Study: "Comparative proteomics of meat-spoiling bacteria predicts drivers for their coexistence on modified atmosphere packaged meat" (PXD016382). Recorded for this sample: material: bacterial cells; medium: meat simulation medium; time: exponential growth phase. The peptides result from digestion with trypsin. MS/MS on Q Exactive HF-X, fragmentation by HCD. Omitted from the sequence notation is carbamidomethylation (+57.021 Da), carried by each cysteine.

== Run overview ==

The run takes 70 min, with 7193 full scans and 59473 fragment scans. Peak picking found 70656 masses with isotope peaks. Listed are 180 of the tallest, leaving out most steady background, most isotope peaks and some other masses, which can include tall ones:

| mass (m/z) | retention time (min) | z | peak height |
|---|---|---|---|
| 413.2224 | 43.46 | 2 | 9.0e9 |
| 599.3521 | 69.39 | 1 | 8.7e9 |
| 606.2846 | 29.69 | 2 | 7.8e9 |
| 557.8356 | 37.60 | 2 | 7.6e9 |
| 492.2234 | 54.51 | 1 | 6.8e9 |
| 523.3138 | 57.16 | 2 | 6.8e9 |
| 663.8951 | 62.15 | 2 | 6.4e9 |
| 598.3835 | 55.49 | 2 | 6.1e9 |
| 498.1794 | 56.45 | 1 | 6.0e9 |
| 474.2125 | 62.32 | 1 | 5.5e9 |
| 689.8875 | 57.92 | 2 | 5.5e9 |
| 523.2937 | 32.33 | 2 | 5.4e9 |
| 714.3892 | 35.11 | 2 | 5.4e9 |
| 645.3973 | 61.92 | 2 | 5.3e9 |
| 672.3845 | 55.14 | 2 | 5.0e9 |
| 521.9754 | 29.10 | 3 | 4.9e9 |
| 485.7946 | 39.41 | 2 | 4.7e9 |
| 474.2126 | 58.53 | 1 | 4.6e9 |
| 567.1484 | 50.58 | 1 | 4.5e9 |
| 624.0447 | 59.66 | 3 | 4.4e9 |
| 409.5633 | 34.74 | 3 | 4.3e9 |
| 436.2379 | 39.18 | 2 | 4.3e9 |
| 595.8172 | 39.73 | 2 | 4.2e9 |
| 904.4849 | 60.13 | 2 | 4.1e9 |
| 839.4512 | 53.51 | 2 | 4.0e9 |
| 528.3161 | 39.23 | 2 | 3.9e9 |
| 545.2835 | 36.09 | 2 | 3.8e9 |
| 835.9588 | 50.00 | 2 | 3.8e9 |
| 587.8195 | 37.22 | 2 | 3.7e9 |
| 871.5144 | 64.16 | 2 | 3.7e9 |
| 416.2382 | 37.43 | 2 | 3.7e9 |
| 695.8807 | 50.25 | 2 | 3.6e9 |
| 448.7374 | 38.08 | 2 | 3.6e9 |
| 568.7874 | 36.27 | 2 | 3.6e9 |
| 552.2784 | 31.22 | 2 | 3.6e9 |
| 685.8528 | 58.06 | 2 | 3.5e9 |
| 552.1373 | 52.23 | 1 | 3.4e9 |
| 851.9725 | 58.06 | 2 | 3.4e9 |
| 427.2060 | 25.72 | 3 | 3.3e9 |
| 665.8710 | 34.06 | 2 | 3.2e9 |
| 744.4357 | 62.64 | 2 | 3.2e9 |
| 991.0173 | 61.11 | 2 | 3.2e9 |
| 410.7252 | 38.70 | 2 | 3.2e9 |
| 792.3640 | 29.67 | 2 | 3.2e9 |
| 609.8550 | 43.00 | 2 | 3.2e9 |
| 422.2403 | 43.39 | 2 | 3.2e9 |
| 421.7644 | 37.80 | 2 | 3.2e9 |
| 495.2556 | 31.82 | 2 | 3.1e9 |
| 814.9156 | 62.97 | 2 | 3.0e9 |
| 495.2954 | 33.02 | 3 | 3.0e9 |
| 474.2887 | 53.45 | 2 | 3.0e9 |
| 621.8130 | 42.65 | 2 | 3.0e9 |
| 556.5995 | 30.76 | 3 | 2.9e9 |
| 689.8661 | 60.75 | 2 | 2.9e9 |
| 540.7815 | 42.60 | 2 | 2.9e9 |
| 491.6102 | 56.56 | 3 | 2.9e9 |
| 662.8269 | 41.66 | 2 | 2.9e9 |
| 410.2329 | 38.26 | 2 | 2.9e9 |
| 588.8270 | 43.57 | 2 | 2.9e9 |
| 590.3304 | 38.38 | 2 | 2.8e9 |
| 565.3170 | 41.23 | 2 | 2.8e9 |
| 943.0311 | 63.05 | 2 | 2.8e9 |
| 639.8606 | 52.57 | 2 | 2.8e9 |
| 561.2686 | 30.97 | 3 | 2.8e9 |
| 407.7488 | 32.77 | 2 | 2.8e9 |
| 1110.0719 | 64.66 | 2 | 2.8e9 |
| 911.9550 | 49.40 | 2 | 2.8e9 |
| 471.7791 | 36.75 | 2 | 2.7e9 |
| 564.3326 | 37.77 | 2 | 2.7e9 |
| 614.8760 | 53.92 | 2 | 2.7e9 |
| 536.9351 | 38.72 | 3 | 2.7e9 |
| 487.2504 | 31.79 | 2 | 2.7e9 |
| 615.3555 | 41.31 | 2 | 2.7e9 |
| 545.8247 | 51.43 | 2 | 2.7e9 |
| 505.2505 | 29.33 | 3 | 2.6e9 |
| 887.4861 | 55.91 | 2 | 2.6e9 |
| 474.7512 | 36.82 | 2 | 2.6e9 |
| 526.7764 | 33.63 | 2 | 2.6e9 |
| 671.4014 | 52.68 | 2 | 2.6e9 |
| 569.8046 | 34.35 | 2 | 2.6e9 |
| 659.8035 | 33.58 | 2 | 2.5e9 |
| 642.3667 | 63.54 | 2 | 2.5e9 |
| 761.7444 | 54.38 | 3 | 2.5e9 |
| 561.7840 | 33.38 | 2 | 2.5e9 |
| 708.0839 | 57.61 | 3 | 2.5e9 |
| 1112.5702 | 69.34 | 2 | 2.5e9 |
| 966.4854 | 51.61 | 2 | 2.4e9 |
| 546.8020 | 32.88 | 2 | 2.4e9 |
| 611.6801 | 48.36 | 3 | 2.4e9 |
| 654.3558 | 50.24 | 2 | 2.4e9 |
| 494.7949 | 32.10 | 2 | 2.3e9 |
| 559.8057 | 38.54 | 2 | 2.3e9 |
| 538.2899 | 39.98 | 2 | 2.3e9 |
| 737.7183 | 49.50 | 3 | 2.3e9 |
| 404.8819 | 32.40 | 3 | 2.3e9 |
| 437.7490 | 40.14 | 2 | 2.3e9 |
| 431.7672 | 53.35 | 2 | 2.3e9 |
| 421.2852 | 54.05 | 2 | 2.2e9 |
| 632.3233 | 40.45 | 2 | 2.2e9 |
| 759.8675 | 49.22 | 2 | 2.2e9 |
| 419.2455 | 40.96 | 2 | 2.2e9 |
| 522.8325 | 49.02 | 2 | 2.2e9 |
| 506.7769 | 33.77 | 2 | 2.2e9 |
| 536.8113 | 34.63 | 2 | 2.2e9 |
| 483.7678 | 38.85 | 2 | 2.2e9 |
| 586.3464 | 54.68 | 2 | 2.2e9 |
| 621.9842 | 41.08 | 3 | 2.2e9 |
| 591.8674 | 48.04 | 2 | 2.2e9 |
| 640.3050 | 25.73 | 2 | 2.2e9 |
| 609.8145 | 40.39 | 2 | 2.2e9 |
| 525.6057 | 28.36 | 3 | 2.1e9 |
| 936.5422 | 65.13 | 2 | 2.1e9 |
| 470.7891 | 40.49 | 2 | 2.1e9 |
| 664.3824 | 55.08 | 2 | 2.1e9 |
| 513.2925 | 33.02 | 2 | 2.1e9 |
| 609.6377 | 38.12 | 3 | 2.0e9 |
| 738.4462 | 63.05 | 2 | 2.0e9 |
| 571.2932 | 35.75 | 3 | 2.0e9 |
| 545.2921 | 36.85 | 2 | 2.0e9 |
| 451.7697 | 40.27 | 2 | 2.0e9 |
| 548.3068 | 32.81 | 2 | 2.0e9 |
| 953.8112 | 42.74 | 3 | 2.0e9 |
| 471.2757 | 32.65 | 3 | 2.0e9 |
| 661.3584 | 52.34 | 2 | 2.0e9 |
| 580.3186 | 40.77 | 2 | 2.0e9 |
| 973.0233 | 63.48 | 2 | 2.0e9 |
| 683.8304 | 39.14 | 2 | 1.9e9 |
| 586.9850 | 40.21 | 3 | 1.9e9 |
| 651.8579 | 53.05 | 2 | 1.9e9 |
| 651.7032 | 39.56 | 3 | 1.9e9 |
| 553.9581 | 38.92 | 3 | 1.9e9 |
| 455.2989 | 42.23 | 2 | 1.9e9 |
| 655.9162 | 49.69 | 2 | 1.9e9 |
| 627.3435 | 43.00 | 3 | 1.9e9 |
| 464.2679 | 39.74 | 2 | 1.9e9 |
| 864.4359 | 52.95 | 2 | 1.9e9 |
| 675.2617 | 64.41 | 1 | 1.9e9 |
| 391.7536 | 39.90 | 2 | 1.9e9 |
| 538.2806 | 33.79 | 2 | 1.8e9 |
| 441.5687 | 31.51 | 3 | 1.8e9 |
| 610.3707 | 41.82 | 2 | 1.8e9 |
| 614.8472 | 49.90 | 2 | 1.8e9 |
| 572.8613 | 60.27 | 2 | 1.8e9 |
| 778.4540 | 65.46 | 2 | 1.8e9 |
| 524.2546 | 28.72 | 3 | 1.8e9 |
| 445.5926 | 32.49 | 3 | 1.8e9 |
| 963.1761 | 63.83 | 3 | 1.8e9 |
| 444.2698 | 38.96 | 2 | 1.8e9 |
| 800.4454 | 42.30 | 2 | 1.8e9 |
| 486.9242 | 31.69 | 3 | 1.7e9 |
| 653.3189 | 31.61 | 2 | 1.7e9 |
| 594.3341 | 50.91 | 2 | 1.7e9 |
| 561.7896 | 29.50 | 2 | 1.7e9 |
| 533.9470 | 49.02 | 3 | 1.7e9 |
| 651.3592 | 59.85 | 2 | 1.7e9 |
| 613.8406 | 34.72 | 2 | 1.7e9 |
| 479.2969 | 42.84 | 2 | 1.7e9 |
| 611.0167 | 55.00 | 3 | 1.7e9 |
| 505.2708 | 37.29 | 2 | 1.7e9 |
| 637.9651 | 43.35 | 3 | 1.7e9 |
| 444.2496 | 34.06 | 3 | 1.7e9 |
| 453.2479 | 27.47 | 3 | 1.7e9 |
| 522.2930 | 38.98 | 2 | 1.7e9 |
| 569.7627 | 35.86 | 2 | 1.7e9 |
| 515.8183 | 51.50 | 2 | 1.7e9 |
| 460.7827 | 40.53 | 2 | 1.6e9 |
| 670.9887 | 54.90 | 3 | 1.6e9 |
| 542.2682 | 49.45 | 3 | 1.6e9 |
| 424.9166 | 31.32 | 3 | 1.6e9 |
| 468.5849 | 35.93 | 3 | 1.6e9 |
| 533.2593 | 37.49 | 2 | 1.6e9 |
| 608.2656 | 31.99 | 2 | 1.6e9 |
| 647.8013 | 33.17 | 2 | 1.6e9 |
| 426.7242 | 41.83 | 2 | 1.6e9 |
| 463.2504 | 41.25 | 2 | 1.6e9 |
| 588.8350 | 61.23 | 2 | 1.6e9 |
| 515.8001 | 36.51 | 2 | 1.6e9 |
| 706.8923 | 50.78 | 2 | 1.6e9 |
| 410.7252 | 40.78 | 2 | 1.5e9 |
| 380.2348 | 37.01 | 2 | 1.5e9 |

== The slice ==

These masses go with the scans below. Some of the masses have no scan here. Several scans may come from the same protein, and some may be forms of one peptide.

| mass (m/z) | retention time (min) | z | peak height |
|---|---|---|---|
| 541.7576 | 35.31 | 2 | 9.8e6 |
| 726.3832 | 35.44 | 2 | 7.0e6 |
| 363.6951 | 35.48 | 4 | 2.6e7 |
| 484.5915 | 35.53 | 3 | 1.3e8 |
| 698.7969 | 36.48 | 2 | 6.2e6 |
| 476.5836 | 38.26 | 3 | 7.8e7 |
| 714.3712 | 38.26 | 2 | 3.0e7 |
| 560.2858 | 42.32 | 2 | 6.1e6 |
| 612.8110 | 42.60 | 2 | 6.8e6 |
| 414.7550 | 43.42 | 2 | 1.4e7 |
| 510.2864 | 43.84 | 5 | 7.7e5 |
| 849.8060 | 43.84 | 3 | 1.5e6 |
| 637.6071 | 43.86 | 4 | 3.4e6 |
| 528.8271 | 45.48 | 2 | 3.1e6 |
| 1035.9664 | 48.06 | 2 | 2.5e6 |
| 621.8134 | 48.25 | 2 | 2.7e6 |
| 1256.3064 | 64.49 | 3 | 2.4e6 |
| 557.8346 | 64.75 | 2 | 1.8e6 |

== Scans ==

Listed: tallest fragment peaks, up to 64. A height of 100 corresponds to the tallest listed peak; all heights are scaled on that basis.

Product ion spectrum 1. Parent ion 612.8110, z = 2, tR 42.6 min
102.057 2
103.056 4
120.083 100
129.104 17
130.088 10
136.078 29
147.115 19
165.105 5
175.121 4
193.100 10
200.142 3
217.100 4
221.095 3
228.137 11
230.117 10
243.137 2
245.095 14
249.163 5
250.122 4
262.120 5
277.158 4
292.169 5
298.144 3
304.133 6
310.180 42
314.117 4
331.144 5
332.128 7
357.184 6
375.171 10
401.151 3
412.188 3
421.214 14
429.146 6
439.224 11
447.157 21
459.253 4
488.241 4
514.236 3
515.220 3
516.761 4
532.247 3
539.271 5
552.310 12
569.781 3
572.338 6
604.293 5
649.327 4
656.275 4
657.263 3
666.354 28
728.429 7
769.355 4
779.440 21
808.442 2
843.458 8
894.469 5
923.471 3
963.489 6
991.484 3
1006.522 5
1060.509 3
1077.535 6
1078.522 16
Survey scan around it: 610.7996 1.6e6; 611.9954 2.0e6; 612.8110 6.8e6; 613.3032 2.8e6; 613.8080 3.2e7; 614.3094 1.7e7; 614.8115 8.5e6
Fragment matches:
imm(F) 120.083
y2+ 310.180
imm(Y) 136.078
y5+ 666.354
y6+ 779.440
y1+ 147.115
y1-H2O+ 129.104
y3-H2O+ 421.214
b2-NH3+ 245.095
y4+ 552.310
y3+ 439.224
int. IN 228.137
y1-NH3+ 130.088
y9+ 1077.535
b4-NH3+ 429.146
int. NLE 357.184
y8+ 963.489
b2+ 262.120
precursor-NH3++ 604.293
b3+ 331.144
y9++ 539.271
y7+ 894.469
y2-H2O+ 292.169
y5-NH3+ 649.327
b3-NH3+ 314.117
b6-NH3+ 656.275
b7-NH3+ 769.355
y9-NH3+ 1060.509
int. NS[Dehydrated]DI 412.188
int. S[Dehydrated]DI 298.144
int. IN-CO 200.142
imm(E) 102.057
int. LE 243.137
Plausible peptides:
1. FNS[Dehydrated]DINLEYK: 85%
Protein: Phosphocarrier protein HPr (CKN69_08025, A0A2R8A012)

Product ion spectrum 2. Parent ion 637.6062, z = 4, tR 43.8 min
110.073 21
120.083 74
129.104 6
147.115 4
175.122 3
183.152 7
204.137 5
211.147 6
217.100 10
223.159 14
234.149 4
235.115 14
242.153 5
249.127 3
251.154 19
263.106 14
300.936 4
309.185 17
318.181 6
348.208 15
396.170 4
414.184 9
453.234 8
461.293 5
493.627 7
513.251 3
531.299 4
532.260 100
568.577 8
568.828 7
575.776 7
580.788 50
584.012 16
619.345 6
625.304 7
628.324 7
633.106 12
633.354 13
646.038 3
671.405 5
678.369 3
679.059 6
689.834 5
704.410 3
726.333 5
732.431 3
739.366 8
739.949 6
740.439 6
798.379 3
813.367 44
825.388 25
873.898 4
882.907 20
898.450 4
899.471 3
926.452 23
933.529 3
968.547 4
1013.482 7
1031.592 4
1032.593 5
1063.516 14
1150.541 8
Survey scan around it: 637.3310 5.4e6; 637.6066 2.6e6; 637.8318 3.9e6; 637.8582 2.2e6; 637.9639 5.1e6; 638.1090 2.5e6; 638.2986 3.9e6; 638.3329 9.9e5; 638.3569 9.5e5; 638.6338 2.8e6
Fragment matches:
imm(F) 120.083
imm(H) 110.073
y17+++ 584.012
precursor-NH3++++ 633.354
precursor-H2O++++ 633.106
b3+ 414.184
y22++++ 568.577
y14+++ 493.627
y22++++ isotope 568.828
y1-H2O+ 129.104
y6+ 619.345
y20+++ 679.059
y13++ 671.405
b3-H2O+ 396.170
y1+ 147.115
y2+ 234.149
y19++ 968.547
y19+++ 646.038
a2+ 249.127
y7+ 732.431
b7+ 798.379
b17-H2O++ 899.471
b4+ 513.251
Plausible peptides:
1. EFHVVADTGIHARPATLLVQSASK: 90%
Protein: Phosphocarrier protein HPr (CKN69_08025, A0A2R8A012)
Probably co-isolated: FDGDVEVHDGYFNVNGK/3 at m/z 637.96, with y2+ 204.137, b2+ 263.106, y3+ 318.181, y5+ 531.299, y6+ 678.369, y8+ 898.450, y9+ 1013.482, y10+ 1150.541

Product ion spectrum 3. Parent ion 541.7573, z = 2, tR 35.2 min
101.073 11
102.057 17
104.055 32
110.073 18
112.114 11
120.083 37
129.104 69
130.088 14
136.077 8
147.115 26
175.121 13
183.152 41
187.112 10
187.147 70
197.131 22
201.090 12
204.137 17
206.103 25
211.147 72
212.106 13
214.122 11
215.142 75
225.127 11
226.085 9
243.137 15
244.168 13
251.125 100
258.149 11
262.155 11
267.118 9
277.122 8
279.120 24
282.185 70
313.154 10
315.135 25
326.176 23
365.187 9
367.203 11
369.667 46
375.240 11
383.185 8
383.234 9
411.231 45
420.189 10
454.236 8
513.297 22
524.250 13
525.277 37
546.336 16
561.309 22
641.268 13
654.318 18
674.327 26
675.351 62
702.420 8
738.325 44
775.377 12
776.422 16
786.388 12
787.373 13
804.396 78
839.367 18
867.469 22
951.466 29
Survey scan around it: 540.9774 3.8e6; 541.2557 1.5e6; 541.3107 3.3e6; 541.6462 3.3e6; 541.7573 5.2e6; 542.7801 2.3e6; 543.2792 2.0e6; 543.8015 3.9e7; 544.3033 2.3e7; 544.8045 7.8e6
Fragment matches:
a2+ 251.125
y7+ 804.396
y6+ 675.351
imm(F) 120.083
imm(M) 104.055
y8+ 951.466
b2+ 279.120
y5+ 561.309
imm(E) 102.057
y1+ 175.121
y7-NH3+ 787.373
y7-H2O+ 786.388
y2+ 262.155
y3+ 375.240
Plausible peptides:
1. MFENGEISR: 99%
Protein: Sodium/hydrogen exchanger family protein (CKN69_06910, A0A5F0MFK5)

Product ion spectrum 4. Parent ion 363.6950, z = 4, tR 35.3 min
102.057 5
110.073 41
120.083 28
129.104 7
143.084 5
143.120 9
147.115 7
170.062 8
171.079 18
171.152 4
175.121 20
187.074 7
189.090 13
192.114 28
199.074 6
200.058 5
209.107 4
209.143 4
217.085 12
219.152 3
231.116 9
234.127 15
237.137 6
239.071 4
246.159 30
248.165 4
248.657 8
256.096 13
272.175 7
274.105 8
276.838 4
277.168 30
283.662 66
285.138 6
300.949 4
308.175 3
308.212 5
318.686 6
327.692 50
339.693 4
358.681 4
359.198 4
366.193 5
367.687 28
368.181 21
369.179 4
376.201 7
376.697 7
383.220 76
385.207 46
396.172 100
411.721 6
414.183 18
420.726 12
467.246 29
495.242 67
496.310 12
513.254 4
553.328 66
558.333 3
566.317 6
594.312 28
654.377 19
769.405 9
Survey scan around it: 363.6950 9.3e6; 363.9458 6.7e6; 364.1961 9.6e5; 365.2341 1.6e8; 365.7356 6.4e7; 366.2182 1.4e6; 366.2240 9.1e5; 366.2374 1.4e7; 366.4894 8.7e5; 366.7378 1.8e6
Relative to scan 2, this peptide measures about 1095.64 Da lighter. The peaks in common include scan 2's b3+ and b4+. Moved by the same mass, divided by the ion's charge: scan 2's y19++ to 420.726 (y8++ here).
Fragment matches:
b3-H2O+ 396.172
y3+ 383.220
b4-H2O+ 495.242
y5+ 553.328
y6++ 327.692
y7++ 385.207
imm(H) 110.073
y2+ 246.159
y5++ 277.168
b5-H2O+ 594.312
imm(F) 120.083
y3++ 192.114
y1+ 175.121
y6+ 654.377
b3+ 414.183
int. DTG-H2O 256.096
int. DT-CO 189.090
y4+ 496.310
y8++ 420.726
int. DT 217.085
y7+ 769.405
y4++ 248.657
int. DTG 274.105
y7-NH3++ 376.697
y7-H2O++ 376.201
int. AD 187.074
y8-H2O++ 411.721
int. DT-H2O 199.074
int. HV 237.137
int. FH 285.138
y6-H2O++ 318.686
y3-NH3+ 366.193
a1+ 102.057
b4+ 513.254
int. HA 209.107
int. HV-CO 209.143
int. GIH 308.175
Plausible peptides:
1. EFHVVADTGIHAR: 99%
Protein: Phosphocarrier protein HPr (CKN69_08025, A0A2R8A012)

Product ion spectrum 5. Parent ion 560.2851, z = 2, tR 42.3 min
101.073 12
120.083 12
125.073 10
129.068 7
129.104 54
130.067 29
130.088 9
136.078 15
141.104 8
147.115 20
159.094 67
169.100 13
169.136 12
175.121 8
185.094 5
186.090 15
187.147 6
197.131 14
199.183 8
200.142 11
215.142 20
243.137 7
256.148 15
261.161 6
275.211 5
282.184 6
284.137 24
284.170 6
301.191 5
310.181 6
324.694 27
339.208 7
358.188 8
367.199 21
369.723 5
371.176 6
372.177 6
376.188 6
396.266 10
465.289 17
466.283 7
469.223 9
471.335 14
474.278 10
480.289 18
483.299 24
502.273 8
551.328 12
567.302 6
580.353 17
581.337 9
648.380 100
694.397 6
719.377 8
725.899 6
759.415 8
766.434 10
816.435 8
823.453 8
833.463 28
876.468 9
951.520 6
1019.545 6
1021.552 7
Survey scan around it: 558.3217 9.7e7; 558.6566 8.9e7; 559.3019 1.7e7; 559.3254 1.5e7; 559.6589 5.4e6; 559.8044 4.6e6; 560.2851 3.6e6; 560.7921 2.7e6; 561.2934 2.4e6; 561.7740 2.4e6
Fragment matches: -
Plausible peptides: none found

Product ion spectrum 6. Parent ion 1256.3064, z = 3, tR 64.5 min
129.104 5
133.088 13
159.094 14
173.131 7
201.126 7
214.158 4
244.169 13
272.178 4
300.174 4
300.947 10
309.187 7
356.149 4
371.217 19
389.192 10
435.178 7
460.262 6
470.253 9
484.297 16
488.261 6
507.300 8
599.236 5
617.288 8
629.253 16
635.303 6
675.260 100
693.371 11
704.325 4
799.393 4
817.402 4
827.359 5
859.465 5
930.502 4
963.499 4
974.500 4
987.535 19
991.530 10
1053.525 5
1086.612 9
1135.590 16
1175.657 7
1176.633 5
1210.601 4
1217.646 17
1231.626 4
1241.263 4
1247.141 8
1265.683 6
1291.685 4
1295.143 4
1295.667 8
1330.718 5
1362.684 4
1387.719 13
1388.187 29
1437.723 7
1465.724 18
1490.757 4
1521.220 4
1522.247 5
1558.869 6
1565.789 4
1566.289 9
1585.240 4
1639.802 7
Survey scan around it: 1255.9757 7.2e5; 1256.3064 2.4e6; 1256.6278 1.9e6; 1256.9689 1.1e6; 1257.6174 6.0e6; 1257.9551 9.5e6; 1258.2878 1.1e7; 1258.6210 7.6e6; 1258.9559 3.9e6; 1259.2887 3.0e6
Fragment matches:
y30++ 1465.724
y6+ 693.371
b4+ 389.192
y9+ 991.530
y32++ isotope 1566.289
b5-H2O+ 470.253
y10-H2O+ 1086.612
b6-H2O+ 617.288
y4+ 507.300
a2+ 173.131
b2+ 201.126
int. MGVM[Oxidation] 435.178
y11+ 1175.657
b5+ 488.261
a5+ 460.262
b6+ 635.303
y1-H2O+ 129.104
y31++ 1522.247
y8-H2O+ 859.465
b8-H2O+ 817.402
y26++ 1295.143
b7-H2O+ 704.325
y32++ 1565.789
y14+ 1490.757
y9-NH3+ 974.500
Plausible peptides:
1. SIMGVM[Oxidation]SLGVGQGADVVITAEGADEADAINAIADTMKK with an M+2 precursor: 55%
2. SIMGVM[Oxidation]SLGVGQ[Deamidated]GADVVITAEGADEADAINAIADTMKK with an M+1 precursor: 35%
Deamidation and a 13C precursor both add about 1 Da.
Protein: Phosphocarrier protein HPr (CKN69_08025, A0A2R8A012)

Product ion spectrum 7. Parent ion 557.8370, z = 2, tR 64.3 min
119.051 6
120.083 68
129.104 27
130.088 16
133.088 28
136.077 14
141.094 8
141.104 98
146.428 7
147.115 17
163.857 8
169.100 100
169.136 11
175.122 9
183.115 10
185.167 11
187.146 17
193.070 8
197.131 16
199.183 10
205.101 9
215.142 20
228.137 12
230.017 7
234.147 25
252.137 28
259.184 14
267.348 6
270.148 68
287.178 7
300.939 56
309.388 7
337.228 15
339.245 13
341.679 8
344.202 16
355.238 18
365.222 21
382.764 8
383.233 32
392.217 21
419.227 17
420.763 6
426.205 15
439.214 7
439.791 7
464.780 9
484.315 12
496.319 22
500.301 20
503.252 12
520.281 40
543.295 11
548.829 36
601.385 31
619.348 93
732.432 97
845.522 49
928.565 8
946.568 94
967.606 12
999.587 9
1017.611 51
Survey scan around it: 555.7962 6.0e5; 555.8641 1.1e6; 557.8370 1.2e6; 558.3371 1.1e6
Relative to scan 2, this peptide measures about 1432.74 Da lighter. Shared peaks include scan 2's y1+, y2+, y6+ and y7+.
Fragment matches:
b2+ 169.100
a2+ 141.104
y7+ 732.432
y9+ 946.568
y6+ 619.348
b3+ 270.148
y10+ 1017.611
y8+ 845.522
y5+ 520.281
precursor-H2O++ 548.829
b4+ 383.233
b3-H2O+ 252.137
y1-H2O+ 129.104
y2+ 234.147
b5+ 496.319
b4-H2O+ 365.222
y4+ 392.217
int. TL 215.142
y10-H2O++ 500.301
a4+ 355.238
y1+ 147.115
int. TL-CO 187.146
y1-NH3+ 130.088
int. TL-H2O 197.131
y5-NH3+ 503.252
int. VQ 228.137
y9-H2O++ 464.780
y10-H2O+ 999.587
y9-H2O+ 928.565
y3-H2O+ 287.178
Plausible peptides:
1. PATLLVQSASK: 99%
Protein: Phosphocarrier protein HPr (CKN69_08025, A0A2R8A012)

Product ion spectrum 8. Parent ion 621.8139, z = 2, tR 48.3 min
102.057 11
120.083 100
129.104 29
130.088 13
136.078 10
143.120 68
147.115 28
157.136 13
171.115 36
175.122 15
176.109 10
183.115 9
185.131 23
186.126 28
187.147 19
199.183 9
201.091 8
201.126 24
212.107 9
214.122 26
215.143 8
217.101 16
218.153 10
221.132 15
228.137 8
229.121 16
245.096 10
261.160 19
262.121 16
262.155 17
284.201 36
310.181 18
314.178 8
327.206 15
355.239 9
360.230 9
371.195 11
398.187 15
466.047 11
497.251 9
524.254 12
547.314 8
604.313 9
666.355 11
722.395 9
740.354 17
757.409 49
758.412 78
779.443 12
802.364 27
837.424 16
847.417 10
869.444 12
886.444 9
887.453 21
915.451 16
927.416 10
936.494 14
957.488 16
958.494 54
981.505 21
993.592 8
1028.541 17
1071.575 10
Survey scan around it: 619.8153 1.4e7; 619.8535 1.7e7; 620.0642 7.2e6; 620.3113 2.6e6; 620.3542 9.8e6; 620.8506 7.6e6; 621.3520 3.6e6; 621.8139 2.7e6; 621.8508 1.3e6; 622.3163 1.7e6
Against scan 1, this peptide measures about 18.01 Da heavier. Recurring here: scan 1's b2+, y1+, y2+, y5+ and y6+. Moved by the same mass: scan 1's y8+ to 981.505.
Fragment matches:
imm(F) 120.083
y1-H2O+ 129.104
y1+ 147.115
y8+ 981.505
y2+ 310.181
b2+ 262.121
y1-NH3+ 130.088
y6+ 779.443
y5+ 666.355
imm(E) 102.057
b2-NH3+ 245.096
imm(Y) 136.078
Plausible peptides:
1. FNSDINLEYK: 99%
Protein: Phosphocarrier protein HPr (CKN69_08025, A0A2R8A012)

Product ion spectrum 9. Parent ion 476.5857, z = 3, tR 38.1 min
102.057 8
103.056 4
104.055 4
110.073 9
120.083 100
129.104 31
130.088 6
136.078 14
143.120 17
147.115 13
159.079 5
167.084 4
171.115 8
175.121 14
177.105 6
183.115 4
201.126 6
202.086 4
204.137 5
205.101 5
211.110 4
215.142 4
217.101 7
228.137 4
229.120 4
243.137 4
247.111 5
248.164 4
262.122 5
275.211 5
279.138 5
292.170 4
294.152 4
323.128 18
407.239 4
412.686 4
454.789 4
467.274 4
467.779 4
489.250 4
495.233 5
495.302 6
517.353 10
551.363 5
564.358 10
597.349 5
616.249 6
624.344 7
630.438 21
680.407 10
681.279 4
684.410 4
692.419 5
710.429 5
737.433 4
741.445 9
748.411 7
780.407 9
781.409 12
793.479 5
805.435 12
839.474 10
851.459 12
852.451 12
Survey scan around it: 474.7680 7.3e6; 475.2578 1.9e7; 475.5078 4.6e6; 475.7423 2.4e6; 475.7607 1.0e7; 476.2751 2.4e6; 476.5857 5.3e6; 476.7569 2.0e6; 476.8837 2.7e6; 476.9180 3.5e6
Compared with scan 8, this peptide measures about 185.12 Da heavier. Shared peaks include that scan's b2+ and y1+. Moved by the same mass: that scan's y2+ to 495.302 (y4+ here).
Fragment matches:
imm(F) 120.083
y1-H2O+ 129.104
imm(Y) 136.078
y1+ 147.115
imm(E) 102.057
y5+ 624.344
y1-NH3+ 130.088
y4+ 495.302
y2+ 204.137
b2+ 262.122
y6+ 737.433
Plausible peptides:
1. FNSDINLEYKGK: 99%
Protein: Phosphocarrier protein HPr (CKN69_08025, A0A2R8A012)

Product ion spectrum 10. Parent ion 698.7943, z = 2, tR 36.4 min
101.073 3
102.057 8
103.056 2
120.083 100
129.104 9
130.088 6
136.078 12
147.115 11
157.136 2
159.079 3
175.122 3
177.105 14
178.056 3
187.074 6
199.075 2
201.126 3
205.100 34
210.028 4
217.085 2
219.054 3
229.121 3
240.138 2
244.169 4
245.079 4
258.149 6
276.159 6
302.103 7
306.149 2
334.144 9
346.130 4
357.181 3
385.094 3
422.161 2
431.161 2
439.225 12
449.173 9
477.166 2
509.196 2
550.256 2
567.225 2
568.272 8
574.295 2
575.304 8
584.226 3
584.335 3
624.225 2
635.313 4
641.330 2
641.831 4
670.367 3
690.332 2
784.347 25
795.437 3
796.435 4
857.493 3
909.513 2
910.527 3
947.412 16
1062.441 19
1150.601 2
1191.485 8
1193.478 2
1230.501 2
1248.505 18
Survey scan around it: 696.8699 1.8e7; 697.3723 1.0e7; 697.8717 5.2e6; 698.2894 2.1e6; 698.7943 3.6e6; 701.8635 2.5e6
Fragment matches:
imm(F) 120.083
b2+ 205.100
y6+ 784.347
y8+ 1062.441
y10+ 1248.505
y7+ 947.412
a2+ 177.105
y3+ 439.225
imm(Y) 136.078
y1+ 147.115
y1-H2O+ 129.104
b4+ 449.173
b3+ 334.144
imm(E) 102.057
y4+ 568.272
y9+ 1191.485
int. GED 302.103
int. GE 187.074
y2+ 276.159
y2-H2O+ 258.149
y1-NH3+ 130.088
int. ED 245.079
int. SEE 346.130
int. GE-CO 159.079
a3+ 306.149
int. SE 217.085
y10-H2O+ 1230.501
int. YSEE 509.196
int. SE-H2O 199.075
y4-H2O+ 550.256
int. EEY 422.161
b4-H2O+ 431.161
Plausible peptides:
1. FGEDYSEEYEK with an M+1 precursor: 99%
Protein: Sodium/hydrogen exchanger family protein (CKN69_06910, A0A5F0MFK5)

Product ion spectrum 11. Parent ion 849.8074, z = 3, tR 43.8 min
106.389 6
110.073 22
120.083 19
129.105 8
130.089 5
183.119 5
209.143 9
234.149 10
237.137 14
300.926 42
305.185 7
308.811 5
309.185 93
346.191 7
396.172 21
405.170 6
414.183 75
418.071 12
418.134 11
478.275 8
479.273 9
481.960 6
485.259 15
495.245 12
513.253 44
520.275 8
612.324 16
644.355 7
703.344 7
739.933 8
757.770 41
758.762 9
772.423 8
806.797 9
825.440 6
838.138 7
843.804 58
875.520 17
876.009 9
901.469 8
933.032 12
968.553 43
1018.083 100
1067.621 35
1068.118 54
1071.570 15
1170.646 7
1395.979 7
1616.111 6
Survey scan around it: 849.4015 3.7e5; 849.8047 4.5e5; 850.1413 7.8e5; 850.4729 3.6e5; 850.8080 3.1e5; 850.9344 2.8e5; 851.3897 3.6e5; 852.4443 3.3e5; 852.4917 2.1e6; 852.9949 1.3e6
The same neutral mass as scan 2, at another charge and at about the same time. Recurring here: scan 2's b3+, b4+, y2+ and y19++.
Fragment matches:
y20++ 1018.083
b3+ 414.183
precursor-H2O+++ 843.804
y21++ isotope 1068.118
b4+ 513.253
y19++ 968.553
y22+++ 757.770
y21++ 1067.621
imm(H) 110.073
b3-H2O+ 396.172
imm(F) 120.083
y17++ 875.520
b5+ 612.324
a4+ 485.259
int. HV 237.137
y18++ 933.032
b4-H2O+ 495.245
y2+ 234.149
y23+++ 806.797
int. HV-CO 209.143
y1-H2O+ 129.105
y14++ 739.933
y5+ 520.275
y3+ 305.185
y1-NH3+ 130.089
Plausible peptides:
1. EFHVVADTGIHARPATLLVQSASK: 90%
Protein: Phosphocarrier protein HPr (CKN69_08025, A0A2R8A012)

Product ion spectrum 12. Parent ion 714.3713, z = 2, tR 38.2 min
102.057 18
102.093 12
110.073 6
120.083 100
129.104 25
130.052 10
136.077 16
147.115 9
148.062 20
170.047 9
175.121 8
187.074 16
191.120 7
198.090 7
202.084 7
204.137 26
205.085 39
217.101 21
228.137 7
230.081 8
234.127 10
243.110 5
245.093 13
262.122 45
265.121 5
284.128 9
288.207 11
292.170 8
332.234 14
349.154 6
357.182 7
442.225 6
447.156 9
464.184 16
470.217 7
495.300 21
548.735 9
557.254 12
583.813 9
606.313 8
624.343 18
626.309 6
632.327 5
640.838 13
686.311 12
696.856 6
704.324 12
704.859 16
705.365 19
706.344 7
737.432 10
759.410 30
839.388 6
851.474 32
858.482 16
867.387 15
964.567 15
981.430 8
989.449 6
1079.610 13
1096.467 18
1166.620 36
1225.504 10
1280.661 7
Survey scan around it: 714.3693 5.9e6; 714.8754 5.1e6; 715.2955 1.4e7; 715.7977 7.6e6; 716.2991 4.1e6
The same neutral mass as scan 9, in a different charge state and at about the same time. Shared peaks include scan 9's b2+, y1+, y2+, y4+, y5+ and y6+.
Fragment matches:
imm(F) 120.083
b2+ 262.122
y10+ 1166.620
y7+ 851.474
y2+ 204.137
y1-H2O+ 129.104
y4+ 495.300
precursor-H2O++ 705.365
y5+ 624.343
imm(E) 102.057
imm(Y) 136.077
b4+ 464.184
y8+ 964.567
y3+ 332.234
b2-NH3+ 245.093
y11++ 640.838
y6+ 737.432
a2+ 234.127
b4-NH3+ 447.156
y10++ 583.813
y1+ 147.115
int. YK 292.170
int. NS 202.084
int. NLE 357.182
y11+ 1280.661
int. IN 228.137
b3+ 349.154
y11-NH3++ 632.327
Plausible peptides:
1. FNSDINLEYKGK: 99%
Protein: Phosphocarrier protein HPr (CKN69_08025, A0A2R8A012)

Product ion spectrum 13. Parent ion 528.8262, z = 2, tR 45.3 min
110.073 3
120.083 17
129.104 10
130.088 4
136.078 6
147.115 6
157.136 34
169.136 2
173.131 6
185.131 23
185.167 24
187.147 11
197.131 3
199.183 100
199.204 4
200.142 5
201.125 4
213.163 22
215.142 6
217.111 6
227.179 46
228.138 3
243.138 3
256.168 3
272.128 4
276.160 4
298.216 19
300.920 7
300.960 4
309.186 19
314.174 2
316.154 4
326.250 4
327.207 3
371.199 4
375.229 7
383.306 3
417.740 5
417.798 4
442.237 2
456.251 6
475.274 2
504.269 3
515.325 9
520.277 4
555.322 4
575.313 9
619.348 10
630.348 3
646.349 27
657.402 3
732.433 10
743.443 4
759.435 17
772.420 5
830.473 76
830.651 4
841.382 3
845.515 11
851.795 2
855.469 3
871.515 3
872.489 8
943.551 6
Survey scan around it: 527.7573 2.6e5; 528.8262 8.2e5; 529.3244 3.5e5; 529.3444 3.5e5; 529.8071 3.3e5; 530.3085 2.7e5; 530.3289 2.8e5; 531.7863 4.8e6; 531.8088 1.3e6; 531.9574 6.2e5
Fragment matches:
a2+ 199.183
y8+ 830.473
b2+ 227.179
y6+ 646.349
b3+ 298.216
y7+ 759.435
y1-H2O+ 129.104
y5+ 575.313
y3+ 375.229
y1+ 147.115
y9+ 943.551
y2+ 276.160
int. AAE 272.128
y1-NH3+ 130.088
int. AAEV 371.199
int. AIAA 327.207
y4+ 504.269
int. AIA 256.168
Plausible peptides:
1. LIAIAAEVEK: 99%
Protein: Sodium/hydrogen exchanger family protein (CKN69_06910, A0A5F0MFK5)
Probably co-isolated: ALEIDPASIK/2 at m/z 528.81, with b2+ 185.131, b3+ 314.174, y5+ 515.325, y7+ 743.443, y8+ 872.489

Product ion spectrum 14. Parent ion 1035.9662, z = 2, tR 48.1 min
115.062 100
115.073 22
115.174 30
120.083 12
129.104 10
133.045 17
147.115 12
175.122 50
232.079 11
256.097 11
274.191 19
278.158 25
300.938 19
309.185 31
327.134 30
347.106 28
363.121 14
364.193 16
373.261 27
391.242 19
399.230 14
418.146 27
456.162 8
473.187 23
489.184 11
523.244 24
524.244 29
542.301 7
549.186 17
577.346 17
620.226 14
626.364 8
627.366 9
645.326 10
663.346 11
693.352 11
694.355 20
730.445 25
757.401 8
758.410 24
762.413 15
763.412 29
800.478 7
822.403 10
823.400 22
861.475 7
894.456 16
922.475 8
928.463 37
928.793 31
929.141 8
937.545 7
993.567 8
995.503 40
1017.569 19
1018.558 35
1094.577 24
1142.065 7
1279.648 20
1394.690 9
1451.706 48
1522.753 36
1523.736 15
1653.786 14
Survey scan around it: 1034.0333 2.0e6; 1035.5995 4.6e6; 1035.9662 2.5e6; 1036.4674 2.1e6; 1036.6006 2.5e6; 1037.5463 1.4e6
Fragment matches:
y14+ 1451.706
y9+ 995.503
y15+ 1522.753
y7+ 763.412
b3+ 347.106
b4+ 418.146
y2+ 278.158
y10+ 1094.577
y12+ 1279.648
y3+ 391.242
y5+ 577.346
imm(C(cam)) 133.045
b5+ 549.186
y8+ 894.456
b6+ 620.226
y16+ 1653.786
int. CAM 363.121
y1+ 147.115
y1-H2O+ 129.104
y13+ 1394.690
Plausible peptides:
1. GECAMAGDGQVTMGESVIMK: 99%
Protein: ATP-dependent protease subunit HslV (hslV, A0A2R8A0D2)

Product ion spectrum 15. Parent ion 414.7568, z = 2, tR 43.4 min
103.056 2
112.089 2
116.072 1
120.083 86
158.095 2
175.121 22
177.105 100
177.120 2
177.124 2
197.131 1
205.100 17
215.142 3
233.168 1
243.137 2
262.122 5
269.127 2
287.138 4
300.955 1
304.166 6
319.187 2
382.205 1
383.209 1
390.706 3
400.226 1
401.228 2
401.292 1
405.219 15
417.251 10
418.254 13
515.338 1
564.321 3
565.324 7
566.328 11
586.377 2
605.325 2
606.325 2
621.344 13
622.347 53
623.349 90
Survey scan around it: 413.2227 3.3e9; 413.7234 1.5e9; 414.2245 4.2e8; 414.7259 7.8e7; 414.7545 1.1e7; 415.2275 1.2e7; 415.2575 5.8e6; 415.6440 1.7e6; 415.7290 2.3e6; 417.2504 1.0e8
Fragment matches:
y1+ 175.121
a2+ 215.142
y1-NH3+ 158.095
y5+ 586.377
b2+ 243.137
imm(R-NH3) 112.089
y3+ 401.292
y4+ 515.338
Plausible peptides:
1. ELANLLR: 90%
Protein: Sodium/hydrogen exchanger family protein (CKN69_06910, A0A5F0MFK5)
Probably co-isolated: GFGFIER/2 at m/z 413.22, with b2+ 205.100, b3+ 262.122, y2+ 304.166, y3+ 417.251, y4+ 564.321, y5+ 621.344

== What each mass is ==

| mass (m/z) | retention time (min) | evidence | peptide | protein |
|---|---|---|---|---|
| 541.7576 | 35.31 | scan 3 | MFENGEISR | Sodium/hydrogen exchanger family protein (A0A5F0MFK5) |
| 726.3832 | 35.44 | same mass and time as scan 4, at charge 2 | EFHVVADTGIHAR | Phosphocarrier protein HPr (A0A2R8A012) |
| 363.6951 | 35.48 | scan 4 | EFHVVADTGIHAR | Phosphocarrier protein HPr (A0A2R8A012) |
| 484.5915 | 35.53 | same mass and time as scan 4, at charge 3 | EFHVVADTGIHAR | Phosphocarrier protein HPr (A0A2R8A012) |
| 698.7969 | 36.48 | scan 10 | FGEDYSEEYEK with an M+1 precursor | Sodium/hydrogen exchanger family protein (A0A5F0MFK5) |
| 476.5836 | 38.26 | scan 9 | FNSDINLEYKGK | Phosphocarrier protein HPr (A0A2R8A012) |
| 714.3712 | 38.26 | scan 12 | FNSDINLEYKGK | Phosphocarrier protein HPr (A0A2R8A012) |
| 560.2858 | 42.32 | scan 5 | unknown | - |
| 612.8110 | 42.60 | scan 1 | FNS[Dehydrated]DINLEYK | Phosphocarrier protein HPr (A0A2R8A012) |
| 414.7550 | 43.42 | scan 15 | ELANLLR | Sodium/hydrogen exchanger family protein (A0A5F0MFK5) |
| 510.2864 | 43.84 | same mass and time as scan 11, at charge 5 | EFHVVADTGIHARPATLLVQSASK | Phosphocarrier protein HPr (A0A2R8A012) |
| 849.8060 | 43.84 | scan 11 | EFHVVADTGIHARPATLLVQSASK | Phosphocarrier protein HPr (A0A2R8A012) |
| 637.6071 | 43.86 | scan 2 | EFHVVADTGIHARPATLLVQSASK | Phosphocarrier protein HPr (A0A2R8A012) |
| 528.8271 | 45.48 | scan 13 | LIAIAAEVEK | Sodium/hydrogen exchanger family protein (A0A5F0MFK5) |
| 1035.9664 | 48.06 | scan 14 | GECAMAGDGQVTMGESVIMK | hslV |
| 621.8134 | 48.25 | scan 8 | FNSDINLEYK | Phosphocarrier protein HPr (A0A2R8A012) |
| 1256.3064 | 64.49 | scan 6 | SIMGVM[Oxidation]SLGVGQGADVVITAEGADEADAINAIADTMKK with an M+2 precursor (uncertain) | Phosphocarrier protein HPr (A0A2R8A012) |
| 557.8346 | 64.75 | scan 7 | PATLLVQSASK | Phosphocarrier protein HPr (A0A2R8A012) |

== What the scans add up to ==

- Scans 1, 2, 4, 6, 7, 8, 9, 11 and 12: 6 peptides of Phosphocarrier protein HPr (CKN69_08025, A0A2R8A012). These scans cover residues 5-40 and 46-83 of its 88 residues.
- Scans 3, 10, 13 and 15: 4 peptides of Sodium/hydrogen exchanger family protein (CKN69_06910, A0A5F0MFK5). These scans cover residues 512-521, 643-653 and 673-688 of its 705 residues.